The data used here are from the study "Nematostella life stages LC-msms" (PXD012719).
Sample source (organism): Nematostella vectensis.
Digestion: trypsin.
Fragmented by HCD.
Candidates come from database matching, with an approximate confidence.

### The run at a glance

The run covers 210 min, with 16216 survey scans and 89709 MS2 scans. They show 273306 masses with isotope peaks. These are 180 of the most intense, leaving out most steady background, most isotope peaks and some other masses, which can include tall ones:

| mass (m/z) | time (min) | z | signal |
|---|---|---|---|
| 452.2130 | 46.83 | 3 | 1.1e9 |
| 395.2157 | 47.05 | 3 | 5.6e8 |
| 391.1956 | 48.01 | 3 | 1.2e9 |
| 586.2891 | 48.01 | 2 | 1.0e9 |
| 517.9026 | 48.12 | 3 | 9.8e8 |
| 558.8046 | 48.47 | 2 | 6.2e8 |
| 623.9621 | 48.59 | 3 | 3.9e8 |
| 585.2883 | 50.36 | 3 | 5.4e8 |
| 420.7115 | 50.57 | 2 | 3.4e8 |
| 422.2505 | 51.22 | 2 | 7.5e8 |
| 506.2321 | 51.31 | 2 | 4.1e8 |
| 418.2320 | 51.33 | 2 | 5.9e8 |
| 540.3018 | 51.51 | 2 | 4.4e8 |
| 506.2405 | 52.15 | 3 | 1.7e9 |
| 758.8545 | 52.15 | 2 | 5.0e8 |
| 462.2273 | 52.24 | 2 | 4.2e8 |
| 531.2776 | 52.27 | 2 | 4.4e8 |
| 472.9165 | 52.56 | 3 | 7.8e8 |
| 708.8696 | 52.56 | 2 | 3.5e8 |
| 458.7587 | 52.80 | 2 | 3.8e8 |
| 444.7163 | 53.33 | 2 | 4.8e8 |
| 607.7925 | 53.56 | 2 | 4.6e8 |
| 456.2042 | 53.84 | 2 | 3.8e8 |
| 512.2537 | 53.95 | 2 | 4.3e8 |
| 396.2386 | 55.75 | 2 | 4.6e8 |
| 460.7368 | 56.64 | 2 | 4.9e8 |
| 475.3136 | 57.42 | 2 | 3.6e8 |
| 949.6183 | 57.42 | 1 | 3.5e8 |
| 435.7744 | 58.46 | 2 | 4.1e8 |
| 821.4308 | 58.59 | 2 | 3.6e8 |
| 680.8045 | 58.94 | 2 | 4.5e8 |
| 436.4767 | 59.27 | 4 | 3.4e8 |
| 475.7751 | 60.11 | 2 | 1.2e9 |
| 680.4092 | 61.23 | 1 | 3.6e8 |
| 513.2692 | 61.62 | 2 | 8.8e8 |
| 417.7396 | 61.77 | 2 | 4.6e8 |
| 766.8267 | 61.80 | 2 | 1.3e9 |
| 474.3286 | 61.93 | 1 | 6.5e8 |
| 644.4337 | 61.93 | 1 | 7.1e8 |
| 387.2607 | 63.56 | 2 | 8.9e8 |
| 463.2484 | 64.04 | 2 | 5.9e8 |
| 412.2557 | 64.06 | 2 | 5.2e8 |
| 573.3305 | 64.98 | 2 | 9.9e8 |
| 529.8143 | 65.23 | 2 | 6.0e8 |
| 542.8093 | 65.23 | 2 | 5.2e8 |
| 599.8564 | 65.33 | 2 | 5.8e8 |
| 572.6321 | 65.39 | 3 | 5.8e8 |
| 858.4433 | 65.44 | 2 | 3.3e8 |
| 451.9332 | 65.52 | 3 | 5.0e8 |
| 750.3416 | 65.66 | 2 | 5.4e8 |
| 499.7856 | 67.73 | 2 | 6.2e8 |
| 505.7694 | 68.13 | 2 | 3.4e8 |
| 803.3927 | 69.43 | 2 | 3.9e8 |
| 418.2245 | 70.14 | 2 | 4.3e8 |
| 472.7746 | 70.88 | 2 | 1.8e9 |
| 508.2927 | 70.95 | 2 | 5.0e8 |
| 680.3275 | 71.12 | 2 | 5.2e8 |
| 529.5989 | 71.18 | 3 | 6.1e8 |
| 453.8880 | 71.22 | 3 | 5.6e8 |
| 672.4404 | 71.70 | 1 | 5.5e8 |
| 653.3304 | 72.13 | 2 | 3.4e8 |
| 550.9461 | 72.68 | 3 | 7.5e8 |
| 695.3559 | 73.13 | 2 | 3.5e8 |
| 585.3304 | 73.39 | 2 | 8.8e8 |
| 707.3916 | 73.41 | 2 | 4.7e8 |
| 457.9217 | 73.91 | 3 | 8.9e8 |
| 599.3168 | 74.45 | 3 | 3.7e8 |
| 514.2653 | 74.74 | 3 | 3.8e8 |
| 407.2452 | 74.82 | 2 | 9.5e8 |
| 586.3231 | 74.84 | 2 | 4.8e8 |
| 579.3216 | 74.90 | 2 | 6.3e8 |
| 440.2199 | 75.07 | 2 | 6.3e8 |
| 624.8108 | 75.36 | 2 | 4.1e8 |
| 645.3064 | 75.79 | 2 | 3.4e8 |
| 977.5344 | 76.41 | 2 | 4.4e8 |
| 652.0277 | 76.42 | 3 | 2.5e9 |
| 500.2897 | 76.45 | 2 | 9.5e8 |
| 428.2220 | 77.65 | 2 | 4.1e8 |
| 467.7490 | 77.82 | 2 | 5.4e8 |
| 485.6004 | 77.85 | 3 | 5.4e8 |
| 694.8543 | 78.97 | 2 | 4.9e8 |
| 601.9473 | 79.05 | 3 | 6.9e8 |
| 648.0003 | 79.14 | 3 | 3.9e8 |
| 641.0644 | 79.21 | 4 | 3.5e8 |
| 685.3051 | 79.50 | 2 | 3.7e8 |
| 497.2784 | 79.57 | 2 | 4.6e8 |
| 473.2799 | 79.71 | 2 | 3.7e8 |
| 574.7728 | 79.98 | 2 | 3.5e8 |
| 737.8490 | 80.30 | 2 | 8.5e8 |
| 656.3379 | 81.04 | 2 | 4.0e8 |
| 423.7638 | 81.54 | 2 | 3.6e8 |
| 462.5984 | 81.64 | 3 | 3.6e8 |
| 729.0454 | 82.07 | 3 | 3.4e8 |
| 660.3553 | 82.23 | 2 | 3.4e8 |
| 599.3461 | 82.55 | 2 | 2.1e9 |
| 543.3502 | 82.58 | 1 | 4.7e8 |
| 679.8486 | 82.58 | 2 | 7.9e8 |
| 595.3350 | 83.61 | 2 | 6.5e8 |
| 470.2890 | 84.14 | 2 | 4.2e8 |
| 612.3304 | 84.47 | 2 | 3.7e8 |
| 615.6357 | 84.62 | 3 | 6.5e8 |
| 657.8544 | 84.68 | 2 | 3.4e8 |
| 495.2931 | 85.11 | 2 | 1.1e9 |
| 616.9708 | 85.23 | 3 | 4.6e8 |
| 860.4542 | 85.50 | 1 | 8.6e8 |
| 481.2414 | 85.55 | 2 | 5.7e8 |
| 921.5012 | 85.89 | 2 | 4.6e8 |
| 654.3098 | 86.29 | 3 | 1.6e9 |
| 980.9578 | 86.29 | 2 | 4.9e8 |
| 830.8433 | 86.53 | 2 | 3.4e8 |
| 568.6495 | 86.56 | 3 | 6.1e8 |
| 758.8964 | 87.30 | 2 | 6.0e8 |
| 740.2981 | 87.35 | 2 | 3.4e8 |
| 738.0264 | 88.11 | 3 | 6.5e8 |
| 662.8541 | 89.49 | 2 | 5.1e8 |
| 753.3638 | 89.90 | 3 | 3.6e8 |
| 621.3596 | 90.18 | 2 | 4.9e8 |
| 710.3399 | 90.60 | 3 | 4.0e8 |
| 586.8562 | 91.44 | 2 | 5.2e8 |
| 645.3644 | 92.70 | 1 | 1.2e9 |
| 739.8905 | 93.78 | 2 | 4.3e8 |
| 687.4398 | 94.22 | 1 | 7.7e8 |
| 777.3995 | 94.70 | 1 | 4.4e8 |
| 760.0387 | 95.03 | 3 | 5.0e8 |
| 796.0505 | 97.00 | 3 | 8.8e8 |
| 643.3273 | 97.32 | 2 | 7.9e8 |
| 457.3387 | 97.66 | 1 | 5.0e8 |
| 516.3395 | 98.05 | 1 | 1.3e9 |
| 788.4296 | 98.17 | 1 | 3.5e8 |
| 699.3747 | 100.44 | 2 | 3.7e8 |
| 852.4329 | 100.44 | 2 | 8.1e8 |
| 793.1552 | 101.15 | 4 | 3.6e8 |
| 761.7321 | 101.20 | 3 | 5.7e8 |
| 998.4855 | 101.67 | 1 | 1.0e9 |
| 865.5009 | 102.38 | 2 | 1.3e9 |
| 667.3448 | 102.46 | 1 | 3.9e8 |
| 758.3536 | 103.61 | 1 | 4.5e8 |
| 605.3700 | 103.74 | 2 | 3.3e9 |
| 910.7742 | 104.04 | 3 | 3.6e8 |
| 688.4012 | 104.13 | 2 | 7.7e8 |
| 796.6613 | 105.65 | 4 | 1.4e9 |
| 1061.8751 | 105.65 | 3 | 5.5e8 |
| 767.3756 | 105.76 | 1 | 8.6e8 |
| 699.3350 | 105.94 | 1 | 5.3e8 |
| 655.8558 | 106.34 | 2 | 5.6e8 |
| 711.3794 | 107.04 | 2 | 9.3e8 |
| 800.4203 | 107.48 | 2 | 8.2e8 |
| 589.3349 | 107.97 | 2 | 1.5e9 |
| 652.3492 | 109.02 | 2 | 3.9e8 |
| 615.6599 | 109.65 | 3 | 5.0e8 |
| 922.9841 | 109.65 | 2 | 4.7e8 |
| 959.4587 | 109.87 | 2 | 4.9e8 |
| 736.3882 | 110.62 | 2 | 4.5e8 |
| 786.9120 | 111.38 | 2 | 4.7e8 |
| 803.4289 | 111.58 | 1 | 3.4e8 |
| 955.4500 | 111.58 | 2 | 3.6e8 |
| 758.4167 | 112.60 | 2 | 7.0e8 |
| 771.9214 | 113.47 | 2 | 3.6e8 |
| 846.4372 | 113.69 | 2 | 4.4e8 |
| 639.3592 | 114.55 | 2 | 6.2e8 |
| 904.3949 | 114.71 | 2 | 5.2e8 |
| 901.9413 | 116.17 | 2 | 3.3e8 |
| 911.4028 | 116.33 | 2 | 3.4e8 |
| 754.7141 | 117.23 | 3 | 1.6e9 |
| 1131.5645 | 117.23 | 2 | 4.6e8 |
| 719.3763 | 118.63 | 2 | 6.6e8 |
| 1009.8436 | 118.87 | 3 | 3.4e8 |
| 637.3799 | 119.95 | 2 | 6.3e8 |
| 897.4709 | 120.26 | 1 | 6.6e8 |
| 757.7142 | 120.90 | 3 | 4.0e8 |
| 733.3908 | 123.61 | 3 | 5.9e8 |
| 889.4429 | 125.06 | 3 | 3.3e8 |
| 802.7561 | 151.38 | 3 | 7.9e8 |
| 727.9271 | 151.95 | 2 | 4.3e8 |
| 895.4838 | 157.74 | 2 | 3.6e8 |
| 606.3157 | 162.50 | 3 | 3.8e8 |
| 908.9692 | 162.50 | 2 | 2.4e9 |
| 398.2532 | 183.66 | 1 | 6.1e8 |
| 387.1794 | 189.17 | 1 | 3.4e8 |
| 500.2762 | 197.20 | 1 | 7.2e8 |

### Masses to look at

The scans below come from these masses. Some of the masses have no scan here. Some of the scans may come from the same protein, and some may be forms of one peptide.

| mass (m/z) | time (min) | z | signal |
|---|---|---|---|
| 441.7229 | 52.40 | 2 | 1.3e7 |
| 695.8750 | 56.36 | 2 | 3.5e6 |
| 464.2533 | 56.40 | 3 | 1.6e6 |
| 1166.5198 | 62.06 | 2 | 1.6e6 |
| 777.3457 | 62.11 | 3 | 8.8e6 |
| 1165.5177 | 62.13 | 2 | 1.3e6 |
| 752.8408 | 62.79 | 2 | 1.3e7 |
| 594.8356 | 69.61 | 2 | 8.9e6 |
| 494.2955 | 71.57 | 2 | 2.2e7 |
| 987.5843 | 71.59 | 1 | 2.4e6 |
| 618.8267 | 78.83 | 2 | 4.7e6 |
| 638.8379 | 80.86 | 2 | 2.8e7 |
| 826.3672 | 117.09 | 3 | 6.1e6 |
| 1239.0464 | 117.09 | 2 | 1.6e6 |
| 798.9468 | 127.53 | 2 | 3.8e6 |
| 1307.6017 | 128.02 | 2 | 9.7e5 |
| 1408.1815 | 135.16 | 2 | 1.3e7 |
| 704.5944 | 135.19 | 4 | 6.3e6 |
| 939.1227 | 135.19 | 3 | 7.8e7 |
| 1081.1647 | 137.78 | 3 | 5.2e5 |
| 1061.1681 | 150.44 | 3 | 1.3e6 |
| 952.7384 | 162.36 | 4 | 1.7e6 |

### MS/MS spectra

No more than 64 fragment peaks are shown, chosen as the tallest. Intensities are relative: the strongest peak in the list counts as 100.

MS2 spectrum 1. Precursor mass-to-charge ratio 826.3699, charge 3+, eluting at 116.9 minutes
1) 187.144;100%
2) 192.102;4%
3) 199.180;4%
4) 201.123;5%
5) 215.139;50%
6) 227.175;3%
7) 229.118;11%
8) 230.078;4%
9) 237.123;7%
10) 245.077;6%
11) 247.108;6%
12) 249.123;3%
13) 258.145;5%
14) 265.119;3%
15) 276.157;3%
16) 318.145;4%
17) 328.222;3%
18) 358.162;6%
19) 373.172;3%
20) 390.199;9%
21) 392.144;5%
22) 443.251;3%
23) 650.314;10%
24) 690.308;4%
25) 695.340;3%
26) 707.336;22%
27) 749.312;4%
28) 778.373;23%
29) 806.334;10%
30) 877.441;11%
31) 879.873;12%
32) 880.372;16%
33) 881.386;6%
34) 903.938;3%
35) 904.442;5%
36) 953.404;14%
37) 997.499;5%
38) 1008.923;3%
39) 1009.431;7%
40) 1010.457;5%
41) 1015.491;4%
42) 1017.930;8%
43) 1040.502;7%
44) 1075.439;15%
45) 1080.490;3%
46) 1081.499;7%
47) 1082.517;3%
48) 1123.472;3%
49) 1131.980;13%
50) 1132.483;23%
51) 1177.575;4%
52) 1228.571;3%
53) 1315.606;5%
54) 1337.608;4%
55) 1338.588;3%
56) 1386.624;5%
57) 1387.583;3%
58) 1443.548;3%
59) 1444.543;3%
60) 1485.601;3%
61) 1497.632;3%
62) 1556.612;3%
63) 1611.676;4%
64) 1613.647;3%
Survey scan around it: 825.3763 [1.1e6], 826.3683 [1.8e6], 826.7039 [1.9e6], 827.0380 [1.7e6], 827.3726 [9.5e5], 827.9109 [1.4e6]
Top candidate: TLLDEFFNC[Carbamidomethyl]C[Carbamidomethyl]HYVAGPYNEK
Estimated probability: 99%
Also possible: none in contention
Protein: Glucose-6-phosphate 1-dehydrogenase (NEMVEDRAFT_v1g246951, A7SRK6)
Annotated peaks: {"276.16": "y2 +EK", "390.20": "y3 +N", "650.31": "y5 +PY", "707.34": "y6 +G", "778.37": "y7 +A", "877.44": "y8 +V", "1040.50": "y9 +Y", "1177.58": "y10 +H", "1337.61": "y11 +C[Carbamidomethyl]", "1497.63": "y12 +C[Carbamidomethyl]", "749.31": "y12++", "1611.68": "y13 +N", "806.33": "y13++", "879.87": "y14++ +F", "953.40": "y15++ +F", "1017.93": "y16++ +E", "1075.44": "y17++ +D", "1131.98": "y18++ +L", "215.14": "b2 +TL", "328.22": "b3 +L", "443.25": "b4 +D", "258.15": "y2-H2O", "373.17": "y3-NH3", "690.31": "y6-NH3", "1008.92": "y16-H2O++", "1009.43": "y16-NH3++", "1123.47": "b9-NH3", "187.14": "a2", "199.18": "internal LL-CO", "201.12": "internal LD-CO", "227.18": "internal LL", "229.12": "internal LD", "245.08": "internal DE", "318.15": "internal GPY", "358.16": "internal LDE", "392.14": "internal DEF", "880.37": "y14++ iso1", "1132.48": "y18++ iso1"}

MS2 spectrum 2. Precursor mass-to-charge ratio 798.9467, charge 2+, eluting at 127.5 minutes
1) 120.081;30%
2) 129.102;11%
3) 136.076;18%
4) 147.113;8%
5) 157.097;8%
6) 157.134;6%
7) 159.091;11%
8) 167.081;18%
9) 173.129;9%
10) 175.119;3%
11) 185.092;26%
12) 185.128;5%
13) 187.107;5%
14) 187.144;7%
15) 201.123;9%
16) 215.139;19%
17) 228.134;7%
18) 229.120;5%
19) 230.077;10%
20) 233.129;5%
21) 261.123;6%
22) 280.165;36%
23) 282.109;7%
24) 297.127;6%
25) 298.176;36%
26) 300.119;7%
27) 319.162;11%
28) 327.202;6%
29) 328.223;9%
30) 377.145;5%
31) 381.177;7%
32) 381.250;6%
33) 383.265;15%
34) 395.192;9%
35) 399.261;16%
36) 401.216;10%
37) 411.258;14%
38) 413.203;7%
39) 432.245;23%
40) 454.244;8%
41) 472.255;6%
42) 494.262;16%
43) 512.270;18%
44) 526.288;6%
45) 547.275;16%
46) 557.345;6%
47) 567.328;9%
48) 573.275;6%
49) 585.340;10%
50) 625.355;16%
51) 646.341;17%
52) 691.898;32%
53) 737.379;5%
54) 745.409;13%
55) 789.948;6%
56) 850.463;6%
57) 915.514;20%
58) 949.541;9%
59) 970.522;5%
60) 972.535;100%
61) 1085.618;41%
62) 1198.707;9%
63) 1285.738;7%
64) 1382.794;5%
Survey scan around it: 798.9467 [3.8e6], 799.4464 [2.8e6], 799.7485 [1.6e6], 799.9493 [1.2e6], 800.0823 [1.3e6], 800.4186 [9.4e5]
Top candidate: VDPSLIGGLVVDLGDK
Estimated probability: 99%
Also possible: none in contention
Protein: Oligomycin sensitivity conferral protein (NEMVEDRAFT_v1g94346, A7RV43)
Annotated peaks: {"147.11": "y1 +K", "319.16": "y3 +GD", "432.25": "y4 +L", "547.28": "y5 +D", "646.34": "y6 +V", "745.41": "y7 +V", "915.51": "y9 +GL", "972.54": "y10 +G", "1085.62": "y11 +I", "1198.71": "y12 +L", "1285.74": "y13 +S", "1382.79": "y14 +P", "691.90": "y14++", "512.27": "b5", "625.36": "b6 +I", "129.10": "y1-H2O", "381.18": "b4-H2O", "494.26": "b5-H2O", "187.11": "a2", "157.10": "internal PS-CO", "167.08": "internal PS-H2O", "173.13": "internal SL-CO", "185.09": "internal PS", "201.12": "internal SL", "228.13": "internal IGG", "229.12": "internal DL", "280.17": "internal PSL-H2O", "282.11": "internal DPS-H2O", "298.18": "internal PSL", "300.12": "internal DPS", "327.20": "internal GGLV", "411.26": "internal PSLI", "413.20": "internal DPSL"}

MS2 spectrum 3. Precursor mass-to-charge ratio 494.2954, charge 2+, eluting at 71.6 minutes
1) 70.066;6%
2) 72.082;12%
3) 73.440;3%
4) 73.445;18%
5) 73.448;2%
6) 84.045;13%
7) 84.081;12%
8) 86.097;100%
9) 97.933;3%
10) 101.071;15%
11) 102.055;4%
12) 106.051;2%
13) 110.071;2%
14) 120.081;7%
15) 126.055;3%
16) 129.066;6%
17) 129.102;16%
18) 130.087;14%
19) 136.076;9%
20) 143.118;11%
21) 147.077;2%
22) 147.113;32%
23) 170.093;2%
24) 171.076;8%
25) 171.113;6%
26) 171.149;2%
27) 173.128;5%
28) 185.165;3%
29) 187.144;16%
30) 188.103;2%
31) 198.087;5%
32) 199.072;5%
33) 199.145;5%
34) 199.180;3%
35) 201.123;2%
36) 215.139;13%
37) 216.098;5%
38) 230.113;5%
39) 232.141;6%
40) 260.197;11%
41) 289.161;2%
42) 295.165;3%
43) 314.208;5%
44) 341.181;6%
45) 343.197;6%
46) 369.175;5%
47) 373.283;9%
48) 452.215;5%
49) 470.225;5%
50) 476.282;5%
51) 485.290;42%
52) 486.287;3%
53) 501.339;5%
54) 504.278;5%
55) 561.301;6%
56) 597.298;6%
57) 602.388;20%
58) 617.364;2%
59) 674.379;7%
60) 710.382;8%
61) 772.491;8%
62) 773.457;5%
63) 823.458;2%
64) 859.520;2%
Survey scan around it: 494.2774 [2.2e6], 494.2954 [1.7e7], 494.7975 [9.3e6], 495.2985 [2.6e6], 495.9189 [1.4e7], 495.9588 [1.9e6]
Top candidate: QSGLTQLLK
Estimated probability: 99%
Also possible: none in contention
Protein: Oligomycin sensitivity conferral protein (NEMVEDRAFT_v1g94346, A7RV43)
Annotated peaks: {"147.11": "y1 +K", "260.20": "y2 +L", "373.28": "y3 +L", "501.34": "y4 +Q", "602.39": "y5 +T", "772.49": "y7 +GL", "859.52": "y8 +S", "216.10": "b2 +QS", "129.10": "y1-H2O", "130.09": "y1-NH3", "198.09": "b2-H2O", "199.07": "b2-NH3", "369.18": "b4-NH3", "470.23": "b5-NH3", "597.30": "b6-H2O", "710.38": "b7-H2O", "101.07": "a1", "188.10": "a2", "485.29": "precursor-H2O++", "143.12": "internal GL-CO", "171.11": "internal GL", "187.14": "internal LT-CO", "215.14": "internal LT", "230.11": "internal TQ", "343.20": "internal LTQ", "84.05": "immonium Q-NH3", "84.08": "immonium K-NH3", "86.10": "immonium L/I"}

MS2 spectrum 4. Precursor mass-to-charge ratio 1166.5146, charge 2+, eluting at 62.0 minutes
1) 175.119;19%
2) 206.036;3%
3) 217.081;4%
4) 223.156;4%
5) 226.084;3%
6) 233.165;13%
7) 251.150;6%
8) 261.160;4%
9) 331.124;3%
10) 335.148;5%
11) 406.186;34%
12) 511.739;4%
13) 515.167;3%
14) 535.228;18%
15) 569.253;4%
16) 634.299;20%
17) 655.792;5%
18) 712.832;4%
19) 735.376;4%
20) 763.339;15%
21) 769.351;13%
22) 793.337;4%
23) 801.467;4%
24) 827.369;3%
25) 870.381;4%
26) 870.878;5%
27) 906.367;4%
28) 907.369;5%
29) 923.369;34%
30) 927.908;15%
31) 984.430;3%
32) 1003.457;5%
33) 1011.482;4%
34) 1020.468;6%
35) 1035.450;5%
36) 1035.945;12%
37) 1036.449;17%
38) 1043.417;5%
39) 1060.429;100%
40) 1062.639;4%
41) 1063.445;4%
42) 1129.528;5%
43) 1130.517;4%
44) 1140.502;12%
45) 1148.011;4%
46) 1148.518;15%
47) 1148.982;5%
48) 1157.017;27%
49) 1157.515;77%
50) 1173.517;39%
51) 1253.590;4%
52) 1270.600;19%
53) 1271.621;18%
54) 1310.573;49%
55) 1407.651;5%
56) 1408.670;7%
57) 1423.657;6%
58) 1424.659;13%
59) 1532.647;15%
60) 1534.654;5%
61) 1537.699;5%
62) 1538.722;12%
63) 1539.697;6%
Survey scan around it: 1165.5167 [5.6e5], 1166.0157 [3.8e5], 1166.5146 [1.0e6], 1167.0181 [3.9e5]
Top candidate: FLSENSDNIHIHC[Carbamidomethyl]EVEAC[Carbamidomethyl]R via the M+2 peak
Estimated probability: 99%
Also possible: none in contention
Protein: ZP domain-containing protein (NEMVEDRAFT_v1g204835, A7S0C8)
Annotated peaks: {"175.12": "y1 +R", "335.15": "y2 +C[Carbamidomethyl]", "406.19": "y3 +A", "535.23": "y4 +E", "634.30": "y5 +V", "763.34": "y6 +E", "923.37": "y7 +C[Carbamidomethyl]", "1060.43": "y8 +H", "1173.52": "y9 +I", "1310.57": "y10 +H", "655.79": "y10++", "1423.66": "y11 +I", "1537.70": "y12 +N", "769.35": "y12++", "870.38": "y14++ +SD", "1035.45": "y17++ +SEN", "261.16": "b2 +FL", "793.34": "b7", "907.37": "b8 +N", "1020.47": "b9 +I", "1157.52": "b10 +H", "1270.60": "b11 +I", "1407.65": "b12 +H", "1140.50": "b10-NH3", "1253.59": "b11-NH3", "233.17": "a2", "1129.53": "a10", "1157.02": "precursor-NH3++", "217.08": "internal SE", "223.16": "internal IH-CO", "251.15": "internal IH", "331.12": "internal SEN", "870.88": "y14++ iso1", "1035.95": "y17++ iso1", "1036.45": "y17++ iso2", "1424.66": "y11 iso1"}

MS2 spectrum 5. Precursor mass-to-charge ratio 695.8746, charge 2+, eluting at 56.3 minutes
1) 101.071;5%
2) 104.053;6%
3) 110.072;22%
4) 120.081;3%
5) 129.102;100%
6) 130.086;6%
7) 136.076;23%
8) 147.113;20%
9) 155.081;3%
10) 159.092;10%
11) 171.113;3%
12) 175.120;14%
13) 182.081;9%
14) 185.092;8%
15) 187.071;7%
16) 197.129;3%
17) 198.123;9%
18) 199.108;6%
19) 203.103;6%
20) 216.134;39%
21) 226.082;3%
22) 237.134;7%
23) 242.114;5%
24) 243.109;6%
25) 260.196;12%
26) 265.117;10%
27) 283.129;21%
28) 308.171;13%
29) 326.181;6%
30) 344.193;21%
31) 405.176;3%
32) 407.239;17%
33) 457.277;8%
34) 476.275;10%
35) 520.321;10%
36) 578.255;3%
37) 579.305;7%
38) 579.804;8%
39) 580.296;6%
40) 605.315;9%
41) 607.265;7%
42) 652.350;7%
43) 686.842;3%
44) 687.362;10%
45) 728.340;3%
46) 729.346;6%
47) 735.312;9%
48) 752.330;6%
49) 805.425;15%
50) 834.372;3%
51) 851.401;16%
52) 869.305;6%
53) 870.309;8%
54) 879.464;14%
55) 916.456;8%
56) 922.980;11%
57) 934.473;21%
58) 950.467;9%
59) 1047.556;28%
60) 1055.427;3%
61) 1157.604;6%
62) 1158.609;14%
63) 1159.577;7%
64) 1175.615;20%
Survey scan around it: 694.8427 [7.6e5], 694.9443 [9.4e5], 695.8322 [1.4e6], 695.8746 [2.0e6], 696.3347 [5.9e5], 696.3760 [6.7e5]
Top candidate: SKQLETVESELK
Estimated probability: 99%
Also possible: none in contention
Protein: Oligomycin sensitivity conferral protein (NEMVEDRAFT_v1g94346, A7RV43)
Annotated peaks: {"147.11": "y1 +K", "260.20": "y2 +L", "476.28": "y4 +SE", "605.32": "y5 +E", "805.43": "y7 +TV", "934.47": "y8 +E", "1047.56": "y9 +L", "1175.62": "y10 +Q", "216.13": "b2 +SK", "344.19": "b3 +Q", "457.28": "b4 +L", "687.36": "b6 +ET", "129.10": "y1-H2O", "130.09": "y1-NH3", "916.46": "y8-H2O", "1157.60": "y10-H2O", "579.31": "y10-H2O++", "579.80": "y10-NH3++", "198.12": "b2-H2O", "199.11": "b2-NH3", "326.18": "b3-H2O", "101.07": "immonium Q"}

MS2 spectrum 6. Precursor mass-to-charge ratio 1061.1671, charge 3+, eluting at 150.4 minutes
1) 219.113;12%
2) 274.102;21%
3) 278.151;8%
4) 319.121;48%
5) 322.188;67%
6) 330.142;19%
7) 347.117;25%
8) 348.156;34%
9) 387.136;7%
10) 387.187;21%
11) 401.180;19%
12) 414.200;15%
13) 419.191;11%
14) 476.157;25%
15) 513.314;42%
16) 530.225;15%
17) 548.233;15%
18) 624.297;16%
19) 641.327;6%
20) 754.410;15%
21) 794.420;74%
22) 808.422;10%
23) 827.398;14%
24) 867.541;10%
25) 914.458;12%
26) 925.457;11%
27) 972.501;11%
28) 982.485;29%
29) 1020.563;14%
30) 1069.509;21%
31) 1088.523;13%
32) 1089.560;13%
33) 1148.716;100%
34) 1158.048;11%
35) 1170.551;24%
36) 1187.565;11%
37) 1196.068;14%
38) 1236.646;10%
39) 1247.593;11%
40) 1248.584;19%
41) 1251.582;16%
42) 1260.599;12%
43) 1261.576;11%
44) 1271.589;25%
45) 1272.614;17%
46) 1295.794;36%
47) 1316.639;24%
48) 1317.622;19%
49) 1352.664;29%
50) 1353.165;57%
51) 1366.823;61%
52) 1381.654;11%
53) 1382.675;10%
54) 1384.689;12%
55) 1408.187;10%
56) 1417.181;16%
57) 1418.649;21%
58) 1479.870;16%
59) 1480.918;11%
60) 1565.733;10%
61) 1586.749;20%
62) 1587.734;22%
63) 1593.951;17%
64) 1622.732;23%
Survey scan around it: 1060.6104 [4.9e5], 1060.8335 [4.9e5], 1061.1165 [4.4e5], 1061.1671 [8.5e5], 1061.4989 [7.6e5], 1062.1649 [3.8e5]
Top candidate: EAFAELQTDMTDLKSDLTTSGMPFLDFR via the M+2 peak
Estimated probability: 90%
Also possible: none in contention
Annotated peaks: {"322.19": "y2 +FR", "219.11": "y3++ +D", "794.42": "y6 +PFL", "925.46": "y7 +M", "982.49": "y8 +G", "1069.51": "y9 +S", "1170.55": "y10 +T", "1271.59": "y11 +T", "1384.69": "y12 +L", "1586.75": "y14 +SD", "914.46": "y16++ +LK", "1196.07": "y21++", "1316.64": "y23++ +LQ", "348.16": "b3 +EAF", "419.19": "b4 +A", "548.23": "b5 +E", "1187.57": "y21-NH3++", "1251.58": "y22-NH3++", "1408.19": "y25-NH3++", "330.14": "b3-H2O", "401.18": "b4-H2O", "530.23": "b5-H2O"}

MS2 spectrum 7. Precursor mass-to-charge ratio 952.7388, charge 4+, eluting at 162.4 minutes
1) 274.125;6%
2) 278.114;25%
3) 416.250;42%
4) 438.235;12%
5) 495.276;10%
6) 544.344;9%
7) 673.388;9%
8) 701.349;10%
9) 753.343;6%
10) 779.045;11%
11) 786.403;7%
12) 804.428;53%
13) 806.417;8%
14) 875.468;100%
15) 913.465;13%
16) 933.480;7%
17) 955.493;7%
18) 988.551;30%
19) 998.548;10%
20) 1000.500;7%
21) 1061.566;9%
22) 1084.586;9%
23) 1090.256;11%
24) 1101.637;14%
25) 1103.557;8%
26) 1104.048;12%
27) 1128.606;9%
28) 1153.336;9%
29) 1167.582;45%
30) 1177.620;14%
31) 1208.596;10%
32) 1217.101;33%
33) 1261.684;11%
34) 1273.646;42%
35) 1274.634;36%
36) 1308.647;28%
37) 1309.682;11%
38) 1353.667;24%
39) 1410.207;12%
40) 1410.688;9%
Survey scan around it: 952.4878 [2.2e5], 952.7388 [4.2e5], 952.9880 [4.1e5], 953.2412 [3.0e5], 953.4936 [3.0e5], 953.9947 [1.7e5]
Top candidate: GGYFDEFGIIRDVMQNHLLQVLC[Carbamidomethyl]LIAMEKPATK via the M+1 peak
Estimated probability: 90%
Also possible: none in contention
Protein: Glucose-6-phosphate 1-dehydrogenase (NEMVEDRAFT_v1g246951, A7SRK6)
Annotated peaks: {"416.25": "y4", "544.34": "y5 +K", "673.39": "y6 +E", "804.43": "y7 +M", "875.47": "y8 +A", "438.24": "y8++", "988.55": "y9 +I", "1101.64": "y10 +L", "1261.68": "y11 +C[Carbamidomethyl]", "278.11": "b3 +GGY", "1103.56": "b19++", "1167.58": "b20++ +Q", "1217.10": "b21++ +V", "1273.65": "b22++ +L", "1353.67": "b23++ +C[Carbamidomethyl]", "1410.21": "b24++ +L", "1208.60": "b21-NH3++"}

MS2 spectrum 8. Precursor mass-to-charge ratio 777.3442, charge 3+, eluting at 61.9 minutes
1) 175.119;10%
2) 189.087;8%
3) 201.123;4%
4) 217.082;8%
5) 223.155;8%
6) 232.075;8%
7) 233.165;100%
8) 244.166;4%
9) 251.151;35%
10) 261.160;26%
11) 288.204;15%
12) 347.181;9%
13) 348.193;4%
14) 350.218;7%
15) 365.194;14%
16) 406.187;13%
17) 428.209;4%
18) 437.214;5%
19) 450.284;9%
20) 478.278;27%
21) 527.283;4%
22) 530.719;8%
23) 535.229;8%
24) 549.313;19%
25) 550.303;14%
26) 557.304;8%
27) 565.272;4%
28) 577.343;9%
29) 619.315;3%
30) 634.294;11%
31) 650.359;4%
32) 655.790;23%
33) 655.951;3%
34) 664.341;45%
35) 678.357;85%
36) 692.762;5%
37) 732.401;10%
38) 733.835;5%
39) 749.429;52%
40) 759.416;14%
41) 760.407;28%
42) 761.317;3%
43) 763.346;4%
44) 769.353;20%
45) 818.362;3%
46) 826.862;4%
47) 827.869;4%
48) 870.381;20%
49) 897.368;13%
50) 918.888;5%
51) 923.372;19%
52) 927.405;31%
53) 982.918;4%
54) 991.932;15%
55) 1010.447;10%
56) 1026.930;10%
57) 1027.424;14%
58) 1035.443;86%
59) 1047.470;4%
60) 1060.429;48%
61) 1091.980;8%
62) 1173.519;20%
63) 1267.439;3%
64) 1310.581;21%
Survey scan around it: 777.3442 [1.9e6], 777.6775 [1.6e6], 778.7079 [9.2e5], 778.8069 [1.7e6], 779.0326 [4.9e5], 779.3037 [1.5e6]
Top candidate: FLSENSDNIHIHC[Carbamidomethyl]EVEAC[Carbamidomethyl]R
Estimated probability: 90%
Also possible: none in contention
Protein: ZP domain-containing protein (NEMVEDRAFT_v1g204835, A7S0C8)
Annotated peaks: {"175.12": "y1 +R", "406.19": "y3 +AC[Carbamidomethyl]", "535.23": "y4 +E", "634.29": "y5 +V", "763.35": "y6 +E", "923.37": "y7 +C[Carbamidomethyl]", "1060.43": "y8 +H", "530.72": "y8++", "1173.52": "y9 +I", "1310.58": "y10 +H", "655.79": "y10++", "769.35": "y12++ +NI", "826.86": "y13++ +D", "870.38": "y14++ +S", "927.41": "y15++ +N", "991.93": "y16++ +E", "1035.44": "y17++ +S", "1091.98": "y18++ +L", "261.16": "b2 +FL", "348.19": "b3 +S", "818.36": "y13-NH3++", "918.89": "y15-NH3++", "982.92": "y16-H2O++", "1026.93": "y17-NH3++", "233.17": "a2", "189.09": "internal SE-CO", "201.12": "internal LS", "217.08": "internal SE", "223.16": "internal IH-CO", "232.08": "internal AC[Carbamidomethyl]", "251.15": "internal IH", "365.19": "internal NIH", "478.28": "internal NIHI", "1027.42": "y17-NH3++ iso1"}

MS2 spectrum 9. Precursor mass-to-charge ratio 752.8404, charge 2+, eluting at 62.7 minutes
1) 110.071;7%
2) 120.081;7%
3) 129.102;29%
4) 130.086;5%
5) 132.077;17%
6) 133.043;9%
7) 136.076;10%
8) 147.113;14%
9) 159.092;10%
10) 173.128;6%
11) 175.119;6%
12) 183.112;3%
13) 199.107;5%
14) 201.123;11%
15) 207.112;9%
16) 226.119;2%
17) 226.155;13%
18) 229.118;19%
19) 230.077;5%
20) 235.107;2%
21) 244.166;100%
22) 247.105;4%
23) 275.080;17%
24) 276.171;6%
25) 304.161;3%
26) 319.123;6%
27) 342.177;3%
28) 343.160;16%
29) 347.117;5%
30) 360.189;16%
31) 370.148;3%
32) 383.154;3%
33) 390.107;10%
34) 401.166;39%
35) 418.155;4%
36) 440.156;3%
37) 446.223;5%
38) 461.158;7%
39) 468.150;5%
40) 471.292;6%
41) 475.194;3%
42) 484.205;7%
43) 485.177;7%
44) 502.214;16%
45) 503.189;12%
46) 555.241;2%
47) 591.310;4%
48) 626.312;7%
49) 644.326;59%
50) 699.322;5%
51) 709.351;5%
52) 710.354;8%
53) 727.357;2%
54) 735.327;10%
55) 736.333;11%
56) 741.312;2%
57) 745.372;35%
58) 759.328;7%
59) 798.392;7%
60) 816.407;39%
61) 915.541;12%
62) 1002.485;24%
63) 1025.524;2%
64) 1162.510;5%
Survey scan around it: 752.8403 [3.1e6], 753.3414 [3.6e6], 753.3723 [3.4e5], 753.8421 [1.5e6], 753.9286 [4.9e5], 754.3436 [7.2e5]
Top candidate: IDNC[Carbamidomethyl]WATPTSDPK
Estimated probability: 99%
Also possible: none in contention
Protein: ZP domain-containing protein (NEMVEDRAFT_v1g204835, A7S0C8)
Annotated peaks: {"147.11": "y1 +K", "244.17": "y2 +P", "446.22": "y4 +SD", "644.33": "y6 +PT", "745.37": "y7 +T", "816.41": "y8 +A", "1002.49": "y9 +W", "1162.51": "y10 +C[Carbamidomethyl]", "229.12": "b2 +ID", "343.16": "b3 +N", "503.19": "b4 +C[Carbamidomethyl]", "129.10": "y1-H2O", "130.09": "y1-NH3", "226.16": "y2-H2O", "626.31": "y6-H2O", "727.36": "y7-H2O", "798.39": "y8-H2O", "485.18": "b4-H2O", "201.12": "a2", "475.19": "a4", "199.11": "internal TP", "230.08": "internal DN", "275.08": "internal NC[Carbamidomethyl]", "319.12": "internal C[Carbamidomethyl]W-CO", "347.12": "internal C[Carbamidomethyl]W", "390.11": "internal DNC[Carbamidomethyl]", "401.17": "internal PTSD", "418.16": "internal C[Carbamidomethyl]WA", "461.16": "internal NC[Carbamidomethyl]W", "133.04": "immonium C(cam)", "159.09": "immonium W"}

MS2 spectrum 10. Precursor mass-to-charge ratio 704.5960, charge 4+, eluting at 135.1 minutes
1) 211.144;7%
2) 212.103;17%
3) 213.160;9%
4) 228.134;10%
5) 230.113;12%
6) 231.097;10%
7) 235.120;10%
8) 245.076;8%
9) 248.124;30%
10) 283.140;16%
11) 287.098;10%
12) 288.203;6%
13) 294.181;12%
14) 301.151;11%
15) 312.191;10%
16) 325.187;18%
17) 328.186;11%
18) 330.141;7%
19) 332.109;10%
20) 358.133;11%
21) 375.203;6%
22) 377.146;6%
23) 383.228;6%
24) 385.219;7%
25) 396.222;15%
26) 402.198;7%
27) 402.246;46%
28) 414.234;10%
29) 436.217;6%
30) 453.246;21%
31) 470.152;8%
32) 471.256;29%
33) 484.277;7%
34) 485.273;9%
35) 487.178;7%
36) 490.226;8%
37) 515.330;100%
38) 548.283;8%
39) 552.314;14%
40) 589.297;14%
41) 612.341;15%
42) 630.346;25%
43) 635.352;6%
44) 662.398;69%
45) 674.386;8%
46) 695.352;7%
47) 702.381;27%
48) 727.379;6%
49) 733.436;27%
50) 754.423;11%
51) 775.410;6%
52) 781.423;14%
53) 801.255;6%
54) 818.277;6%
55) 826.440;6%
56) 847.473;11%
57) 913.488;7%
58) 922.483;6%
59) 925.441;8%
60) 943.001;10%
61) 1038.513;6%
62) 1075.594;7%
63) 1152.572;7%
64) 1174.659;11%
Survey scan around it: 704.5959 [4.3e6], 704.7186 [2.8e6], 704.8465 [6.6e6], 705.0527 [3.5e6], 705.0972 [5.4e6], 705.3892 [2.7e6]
Top candidate: GDNAESDEITEFPHVVDLNAFLNIR
Estimated probability: 99%
Also possible: none in contention
Protein: ZP domain-containing protein (NEMVEDRAFT_v1g204835, A7S0C8)
Annotated peaks: {"288.20": "y2 +IR", "402.25": "y3 +N", "515.33": "y4 +L", "662.40": "y5 +F", "733.44": "y6 +A", "847.47": "y7 +N", "1075.59": "y9 +DL", "1174.66": "y10 +V", "754.42": "y13++ +PHV", "943.00": "y16++ +TEF", "287.10": "b3 +GDN", "358.13": "b4 +A", "487.18": "b5 +E", "818.28": "b8 +SDE", "385.22": "y3-NH3", "470.15": "b5-NH3", "801.26": "b8-NH3", "330.14": "a4", "228.13": "internal LN", "231.10": "internal TE", "235.12": "internal PH", "245.08": "internal DE", "328.19": "internal VDL", "332.11": "internal ESD", "375.20": "internal FLN", "548.28": "internal PHVVD"}

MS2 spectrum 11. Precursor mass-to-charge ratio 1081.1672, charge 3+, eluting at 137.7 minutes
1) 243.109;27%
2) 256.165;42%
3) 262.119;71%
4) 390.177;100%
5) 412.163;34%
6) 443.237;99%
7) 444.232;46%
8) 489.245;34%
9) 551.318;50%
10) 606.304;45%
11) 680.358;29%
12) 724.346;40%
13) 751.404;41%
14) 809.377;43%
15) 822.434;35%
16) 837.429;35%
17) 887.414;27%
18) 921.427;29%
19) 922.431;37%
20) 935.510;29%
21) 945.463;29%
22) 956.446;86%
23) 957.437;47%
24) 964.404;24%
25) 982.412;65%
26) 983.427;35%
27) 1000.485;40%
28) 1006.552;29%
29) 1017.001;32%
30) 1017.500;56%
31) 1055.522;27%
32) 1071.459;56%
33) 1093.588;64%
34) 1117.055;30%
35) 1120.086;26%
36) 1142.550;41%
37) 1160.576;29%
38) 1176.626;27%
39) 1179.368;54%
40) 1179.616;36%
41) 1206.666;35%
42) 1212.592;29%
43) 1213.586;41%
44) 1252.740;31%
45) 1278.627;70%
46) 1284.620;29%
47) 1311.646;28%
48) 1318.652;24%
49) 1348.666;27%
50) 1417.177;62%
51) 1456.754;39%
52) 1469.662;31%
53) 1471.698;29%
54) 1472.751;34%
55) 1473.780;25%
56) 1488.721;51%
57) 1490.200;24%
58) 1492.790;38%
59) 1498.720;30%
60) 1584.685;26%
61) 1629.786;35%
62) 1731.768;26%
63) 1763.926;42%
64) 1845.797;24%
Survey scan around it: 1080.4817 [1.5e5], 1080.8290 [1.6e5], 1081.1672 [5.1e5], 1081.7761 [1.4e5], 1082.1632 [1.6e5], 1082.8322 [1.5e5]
Top candidate: FGYTDDPSVPDDSITPTFAASVFYVENER via the M+2 peak
Estimated probability: 90%
Also possible: none in contention
Protein: Glucose-6-phosphate 1-dehydrogenase (NEMVEDRAFT_v1g246951, A7SRK6)
Annotated peaks: {"809.38": "y6", "956.45": "y7 +F", "1055.52": "y8 +V", "1142.55": "y9 +S", "1213.59": "y10 +A", "1284.62": "y11 +A", "1629.79": "y14 +PTF", "982.41": "b9", "964.40": "b9-H2O"}

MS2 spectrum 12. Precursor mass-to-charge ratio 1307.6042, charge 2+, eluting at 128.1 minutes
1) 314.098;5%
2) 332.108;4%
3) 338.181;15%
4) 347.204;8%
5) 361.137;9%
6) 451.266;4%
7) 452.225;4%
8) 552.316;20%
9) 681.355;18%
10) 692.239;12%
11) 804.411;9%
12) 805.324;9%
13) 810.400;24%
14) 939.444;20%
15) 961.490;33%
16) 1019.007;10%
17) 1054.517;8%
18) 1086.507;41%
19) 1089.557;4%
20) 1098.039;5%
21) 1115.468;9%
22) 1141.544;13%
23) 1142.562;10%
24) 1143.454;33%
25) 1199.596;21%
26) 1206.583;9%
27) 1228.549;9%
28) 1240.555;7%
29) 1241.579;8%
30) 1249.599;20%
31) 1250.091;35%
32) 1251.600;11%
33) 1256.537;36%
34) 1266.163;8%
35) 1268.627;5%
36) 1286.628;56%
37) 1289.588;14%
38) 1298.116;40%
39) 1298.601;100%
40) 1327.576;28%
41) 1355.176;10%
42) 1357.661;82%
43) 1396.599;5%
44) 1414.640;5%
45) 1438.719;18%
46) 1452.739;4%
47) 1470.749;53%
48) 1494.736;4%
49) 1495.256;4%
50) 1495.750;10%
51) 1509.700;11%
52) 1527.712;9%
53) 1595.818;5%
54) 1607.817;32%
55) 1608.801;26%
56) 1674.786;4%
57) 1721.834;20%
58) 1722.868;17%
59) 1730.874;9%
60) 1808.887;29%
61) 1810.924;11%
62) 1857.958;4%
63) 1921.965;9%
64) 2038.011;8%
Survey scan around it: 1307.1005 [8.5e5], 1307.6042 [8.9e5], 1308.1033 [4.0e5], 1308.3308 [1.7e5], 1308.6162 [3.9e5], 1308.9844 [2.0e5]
Top candidate: DSESSADLSNHLASLFEEETLYR via the M+1 peak
Estimated probability: 99%
Also possible: none in contention
Protein: Glucose-6-phosphate 1-dehydrogenase (NEMVEDRAFT_v1g246951, A7SRK6)
Annotated peaks: {"338.18": "y2 +YR", "451.27": "y3 +L", "552.32": "y4 +T", "681.36": "y5 +E", "810.40": "y6 +E", "939.44": "y7 +E", "1086.51": "y8 +F", "1199.60": "y9 +L", "1286.63": "y10 +S", "1357.66": "y11 +A", "1470.75": "y12 +L", "1607.82": "y13 +H", "804.41": "y13++", "1721.83": "y14 +N", "1808.89": "y15 +S", "1921.97": "y16 +L", "961.49": "y16++", "1019.01": "y17++ +D", "1054.52": "y18++ +A", "1098.04": "y19++ +S", "1141.54": "y20++ +S", "1249.60": "y22++ +SE", "332.11": "b3 +DSE", "692.24": "b7", "805.32": "b8 +L", "1143.45": "b11 +SNH", "1256.54": "b12 +L", "1327.58": "b13 +A", "1527.71": "b15 +SL", "1674.79": "b16 +F", "1268.63": "y10-H2O", "1452.74": "y12-H2O", "314.10": "b3-H2O", "1396.60": "b14-H2O", "1509.70": "b15-H2O", "1115.47": "a11", "1228.55": "a12", "1298.12": "precursor-H2O++", "1298.60": "precursor-NH3++", "361.14": "internal SSAD", "452.23": "internal LSNH", "1250.09": "y22++ iso1"}

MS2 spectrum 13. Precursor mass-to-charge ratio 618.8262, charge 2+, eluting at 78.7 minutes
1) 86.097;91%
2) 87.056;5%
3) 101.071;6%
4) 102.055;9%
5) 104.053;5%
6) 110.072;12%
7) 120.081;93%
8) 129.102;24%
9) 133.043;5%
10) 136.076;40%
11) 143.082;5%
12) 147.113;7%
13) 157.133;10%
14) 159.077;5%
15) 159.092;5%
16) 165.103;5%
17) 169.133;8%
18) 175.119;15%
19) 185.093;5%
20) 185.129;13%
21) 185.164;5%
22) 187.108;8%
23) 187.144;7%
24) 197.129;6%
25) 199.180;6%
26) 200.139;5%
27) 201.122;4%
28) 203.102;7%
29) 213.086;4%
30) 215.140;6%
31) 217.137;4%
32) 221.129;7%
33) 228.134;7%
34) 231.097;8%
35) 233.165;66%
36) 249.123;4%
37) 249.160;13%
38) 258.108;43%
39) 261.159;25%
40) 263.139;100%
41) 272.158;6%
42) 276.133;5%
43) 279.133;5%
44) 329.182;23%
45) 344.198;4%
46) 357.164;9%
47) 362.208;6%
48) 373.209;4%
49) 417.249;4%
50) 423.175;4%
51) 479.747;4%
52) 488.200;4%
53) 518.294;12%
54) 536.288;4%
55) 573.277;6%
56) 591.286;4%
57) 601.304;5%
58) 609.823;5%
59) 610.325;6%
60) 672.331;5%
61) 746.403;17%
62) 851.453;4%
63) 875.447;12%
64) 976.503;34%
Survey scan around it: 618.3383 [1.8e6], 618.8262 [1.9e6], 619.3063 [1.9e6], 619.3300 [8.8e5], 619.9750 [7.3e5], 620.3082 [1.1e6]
Top candidate: FLTEEVTIER
Estimated probability: 99%
Also possible: none in contention
Protein: Septin-type G domain-containing protein (NEMVEDRAFT_v1g34627, A7RKG1)
Annotated peaks: {"175.12": "y1 +R", "417.25": "y3 +IE", "518.29": "y4 +T", "746.40": "y6 +EV", "875.45": "y7 +E", "976.50": "y8 +T", "261.16": "b2 +FL", "362.21": "b3 +T", "479.75": "y8-H2O++", "536.29": "y9-H2O++", "344.20": "b3-H2O", "233.17": "a2", "609.82": "precursor-H2O++", "187.14": "internal LT-CO", "197.13": "internal LT-H2O", "201.12": "internal VT", "203.10": "internal TE-CO", "213.09": "internal TE-H2O", "215.14": "internal LT", "231.10": "internal TE", "86.10": "immonium L/I", "102.06": "immonium E", "120.08": "immonium F", "610.33": "precursor-H2O++ iso1"}

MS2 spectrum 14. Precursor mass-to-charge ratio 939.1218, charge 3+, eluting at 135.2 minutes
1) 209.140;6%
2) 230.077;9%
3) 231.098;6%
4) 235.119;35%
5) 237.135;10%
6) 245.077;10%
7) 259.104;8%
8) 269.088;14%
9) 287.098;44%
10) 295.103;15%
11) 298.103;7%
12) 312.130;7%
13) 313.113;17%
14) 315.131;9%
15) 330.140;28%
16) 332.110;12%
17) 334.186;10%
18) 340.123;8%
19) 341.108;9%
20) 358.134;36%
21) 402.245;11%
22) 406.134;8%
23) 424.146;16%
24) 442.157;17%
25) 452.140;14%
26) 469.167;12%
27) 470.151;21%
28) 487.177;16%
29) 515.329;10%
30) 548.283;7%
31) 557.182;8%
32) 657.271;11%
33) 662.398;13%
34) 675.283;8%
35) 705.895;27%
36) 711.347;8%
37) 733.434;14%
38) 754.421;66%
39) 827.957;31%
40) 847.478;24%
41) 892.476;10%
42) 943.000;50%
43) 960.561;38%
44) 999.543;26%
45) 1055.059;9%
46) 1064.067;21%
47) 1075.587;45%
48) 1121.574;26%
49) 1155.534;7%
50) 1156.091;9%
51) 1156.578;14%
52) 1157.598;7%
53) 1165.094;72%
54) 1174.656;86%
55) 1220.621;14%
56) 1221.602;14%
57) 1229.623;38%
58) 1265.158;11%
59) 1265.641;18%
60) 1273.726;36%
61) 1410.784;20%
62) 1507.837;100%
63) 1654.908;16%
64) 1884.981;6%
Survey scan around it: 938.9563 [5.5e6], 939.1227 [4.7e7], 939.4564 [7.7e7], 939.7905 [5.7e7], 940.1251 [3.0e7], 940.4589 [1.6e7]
The same neutral mass as scan 10, at another charge and at about the same time. The peaks in common include that scan's y4, y5, y6, y7, y9, y10, y13++ and y16++.
Top candidate: GDNAESDEITEFPHVVDLNAFLNIR
Estimated probability: 99%
Also possible: none in contention
Protein: ZP domain-containing protein (NEMVEDRAFT_v1g204835, A7S0C8)
Annotated peaks: {"402.25": "y3 +NIR", "515.33": "y4 +L", "662.40": "y5 +F", "733.43": "y6 +A", "847.48": "y7 +N", "960.56": "y8 +L", "1075.59": "y9 +D", "1174.66": "y10 +V", "1273.73": "y11 +V", "1410.78": "y12 +H", "705.90": "y12++", "1507.84": "y13 +P", "754.42": "y13++", "1654.91": "y14 +F", "827.96": "y14++", "892.48": "y15++ +E", "1884.98": "y16 +T", "943.00": "y16++", "999.54": "y17++ +I", "1064.07": "y18++ +E", "1121.57": "y19++ +D", "1165.09": "y20++ +S", "1229.62": "y21++ +E", "287.10": "b3 +GDN", "358.13": "b4 +A", "487.18": "b5 +E", "1055.06": "y18-H2O++", "1156.09": "y20-H2O++", "1156.58": "y20-NH3++", "269.09": "b3-H2O", "340.12": "b4-H2O", "341.11": "b4-NH3", "469.17": "b5-H2O", "470.15": "b5-NH3", "557.18": "b6-NH3", "259.10": "a3", "330.14": "a4", "209.14": "internal HV-CO", "230.08": "internal DN", "231.10": "internal TE", "235.12": "internal PH", "237.14": "internal HV", "245.08": "internal DE", "315.13": "internal NAE", "332.11": "internal ESD", "334.19": "internal PHV", "548.28": "internal PHVVD"}

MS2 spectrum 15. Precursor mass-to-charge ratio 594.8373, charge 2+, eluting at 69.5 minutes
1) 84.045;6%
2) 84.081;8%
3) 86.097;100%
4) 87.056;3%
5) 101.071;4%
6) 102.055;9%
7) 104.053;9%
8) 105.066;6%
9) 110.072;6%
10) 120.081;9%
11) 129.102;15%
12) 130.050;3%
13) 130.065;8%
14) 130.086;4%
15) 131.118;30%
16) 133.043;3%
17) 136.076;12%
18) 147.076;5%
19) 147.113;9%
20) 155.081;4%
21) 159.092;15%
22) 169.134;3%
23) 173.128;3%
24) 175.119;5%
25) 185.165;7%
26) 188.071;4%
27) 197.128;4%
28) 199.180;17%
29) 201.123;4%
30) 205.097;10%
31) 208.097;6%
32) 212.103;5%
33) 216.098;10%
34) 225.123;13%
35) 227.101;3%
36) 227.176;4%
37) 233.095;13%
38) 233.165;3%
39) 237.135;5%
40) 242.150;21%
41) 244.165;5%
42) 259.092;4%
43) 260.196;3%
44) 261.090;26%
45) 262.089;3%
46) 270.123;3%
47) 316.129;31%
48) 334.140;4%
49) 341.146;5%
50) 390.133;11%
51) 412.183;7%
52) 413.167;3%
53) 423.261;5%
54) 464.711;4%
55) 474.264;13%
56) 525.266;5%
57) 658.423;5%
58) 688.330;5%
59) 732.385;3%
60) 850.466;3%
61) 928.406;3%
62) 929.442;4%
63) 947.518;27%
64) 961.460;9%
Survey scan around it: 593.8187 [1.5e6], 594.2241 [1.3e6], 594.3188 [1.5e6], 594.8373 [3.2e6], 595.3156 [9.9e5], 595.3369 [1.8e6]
Top candidate: LQPNEAIYLK
Estimated probability: 99%
Also possible: none in contention
Protein: Glucose-6-phosphate 1-dehydrogenase (NEMVEDRAFT_v1g246951, A7SRK6)
Annotated peaks: {"147.11": "y1 +K", "260.20": "y2 +L", "423.26": "y3 +Y", "850.47": "y7", "947.52": "y8 +P", "474.26": "y8++", "242.15": "b2 +LQ", "129.10": "y1-H2O", "130.09": "y1-NH3", "225.12": "b2-NH3", "341.15": "internal PNE", "412.18": "internal PNEA", "525.27": "internal PNEAI", "688.33": "internal PNEAIY", "84.05": "immonium E-H2O", "84.08": "immonium K-NH3", "86.10": "immonium L/I", "87.06": "immonium N", "101.07": "immonium Q", "102.06": "immonium E", "136.08": "immonium Y"}

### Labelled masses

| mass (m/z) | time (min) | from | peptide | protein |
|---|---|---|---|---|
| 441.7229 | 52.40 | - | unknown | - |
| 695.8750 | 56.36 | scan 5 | SKQLETVESELK | Oligomycin sensitivity conferral protein (A7RV43) |
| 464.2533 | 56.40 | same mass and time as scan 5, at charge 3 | SKQLETVESELK | Oligomycin sensitivity conferral protein (A7RV43) |
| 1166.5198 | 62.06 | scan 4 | FLSENSDNIHIHC[Carbamidomethyl]EVEAC[Carbamidomethyl]R via the M+2 peak | ZP domain-containing protein (A7S0C8) |
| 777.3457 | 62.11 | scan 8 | FLSENSDNIHIHC[Carbamidomethyl]EVEAC[Carbamidomethyl]R | ZP domain-containing protein (A7S0C8) |
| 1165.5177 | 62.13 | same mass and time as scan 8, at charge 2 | FLSENSDNIHIHC[Carbamidomethyl]EVEAC[Carbamidomethyl]R | ZP domain-containing protein (A7S0C8) |
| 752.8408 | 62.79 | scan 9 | IDNC[Carbamidomethyl]WATPTSDPK | ZP domain-containing protein (A7S0C8) |
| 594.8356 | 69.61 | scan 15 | LQPNEAIYLK | Glucose-6-phosphate 1-dehydrogenase (A7SRK6) |
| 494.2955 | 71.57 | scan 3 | QSGLTQLLK | Oligomycin sensitivity conferral protein (A7RV43) |
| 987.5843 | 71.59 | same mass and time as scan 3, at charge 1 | QSGLTQLLK | Oligomycin sensitivity conferral protein (A7RV43) |
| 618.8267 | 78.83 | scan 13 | FLTEEVTIER | Septin-type G domain-containing protein (A7RKG1) |
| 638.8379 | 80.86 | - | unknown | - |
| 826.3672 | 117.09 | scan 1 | TLLDEFFNC[Carbamidomethyl]C[Carbamidomethyl]HYVAGPYNEK | Glucose-6-phosphate 1-dehydrogenase (A7SRK6) |
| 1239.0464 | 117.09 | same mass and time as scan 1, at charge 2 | TLLDEFFNC[Carbamidomethyl]C[Carbamidomethyl]HYVAGPYNEK | Glucose-6-phosphate 1-dehydrogenase (A7SRK6) |
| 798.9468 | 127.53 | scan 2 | VDPSLIGGLVVDLGDK | Oligomycin sensitivity conferral protein (A7RV43) |
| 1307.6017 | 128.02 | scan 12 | DSESSADLSNHLASLFEEETLYR via the M+1 peak | Glucose-6-phosphate 1-dehydrogenase (A7SRK6) |
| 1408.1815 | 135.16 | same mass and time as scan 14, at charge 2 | GDNAESDEITEFPHVVDLNAFLNIR | ZP domain-containing protein (A7S0C8) |
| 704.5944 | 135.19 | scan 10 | GDNAESDEITEFPHVVDLNAFLNIR | ZP domain-containing protein (A7S0C8) |
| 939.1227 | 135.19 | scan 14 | GDNAESDEITEFPHVVDLNAFLNIR | ZP domain-containing protein (A7S0C8) |
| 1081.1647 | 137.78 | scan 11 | FGYTDDPSVPDDSITPTFAASVFYVENER via the M+2 peak | Glucose-6-phosphate 1-dehydrogenase (A7SRK6) |
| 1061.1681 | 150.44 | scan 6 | EAFAELQTDMTDLKSDLTTSGMPFLDFR via the M+2 peak | - |
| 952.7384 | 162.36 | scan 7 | GGYFDEFGIIRDVMQNHLLQVLC[Carbamidomethyl]LIAMEKPATK via the M+1 peak | Glucose-6-phosphate 1-dehydrogenase (A7SRK6) |

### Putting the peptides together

- Scans 1, 7, 11, 12 and 15: 5 peptides of Glucose-6-phosphate 1-dehydrogenase (NEMVEDRAFT_v1g246951, A7SRK6). These scans cover residues 29-48, 109-131, 180-212, 253-281 and 327-336 of its 452 residues.
- Scans 2, 3 and 5: 3 peptides of Oligomycin sensitivity conferral protein (NEMVEDRAFT_v1g94346, A7RV43). These scans cover residues 51-62, 89-97 and 177-192 of its 213 residues.
- Scans 4, 8, 9, 10 and 14: 3 peptides of ZP domain-containing protein (NEMVEDRAFT_v1g204835, A7S0C8). These scans cover residues 200-224, 238-250 and 288-306 of its 411 residues.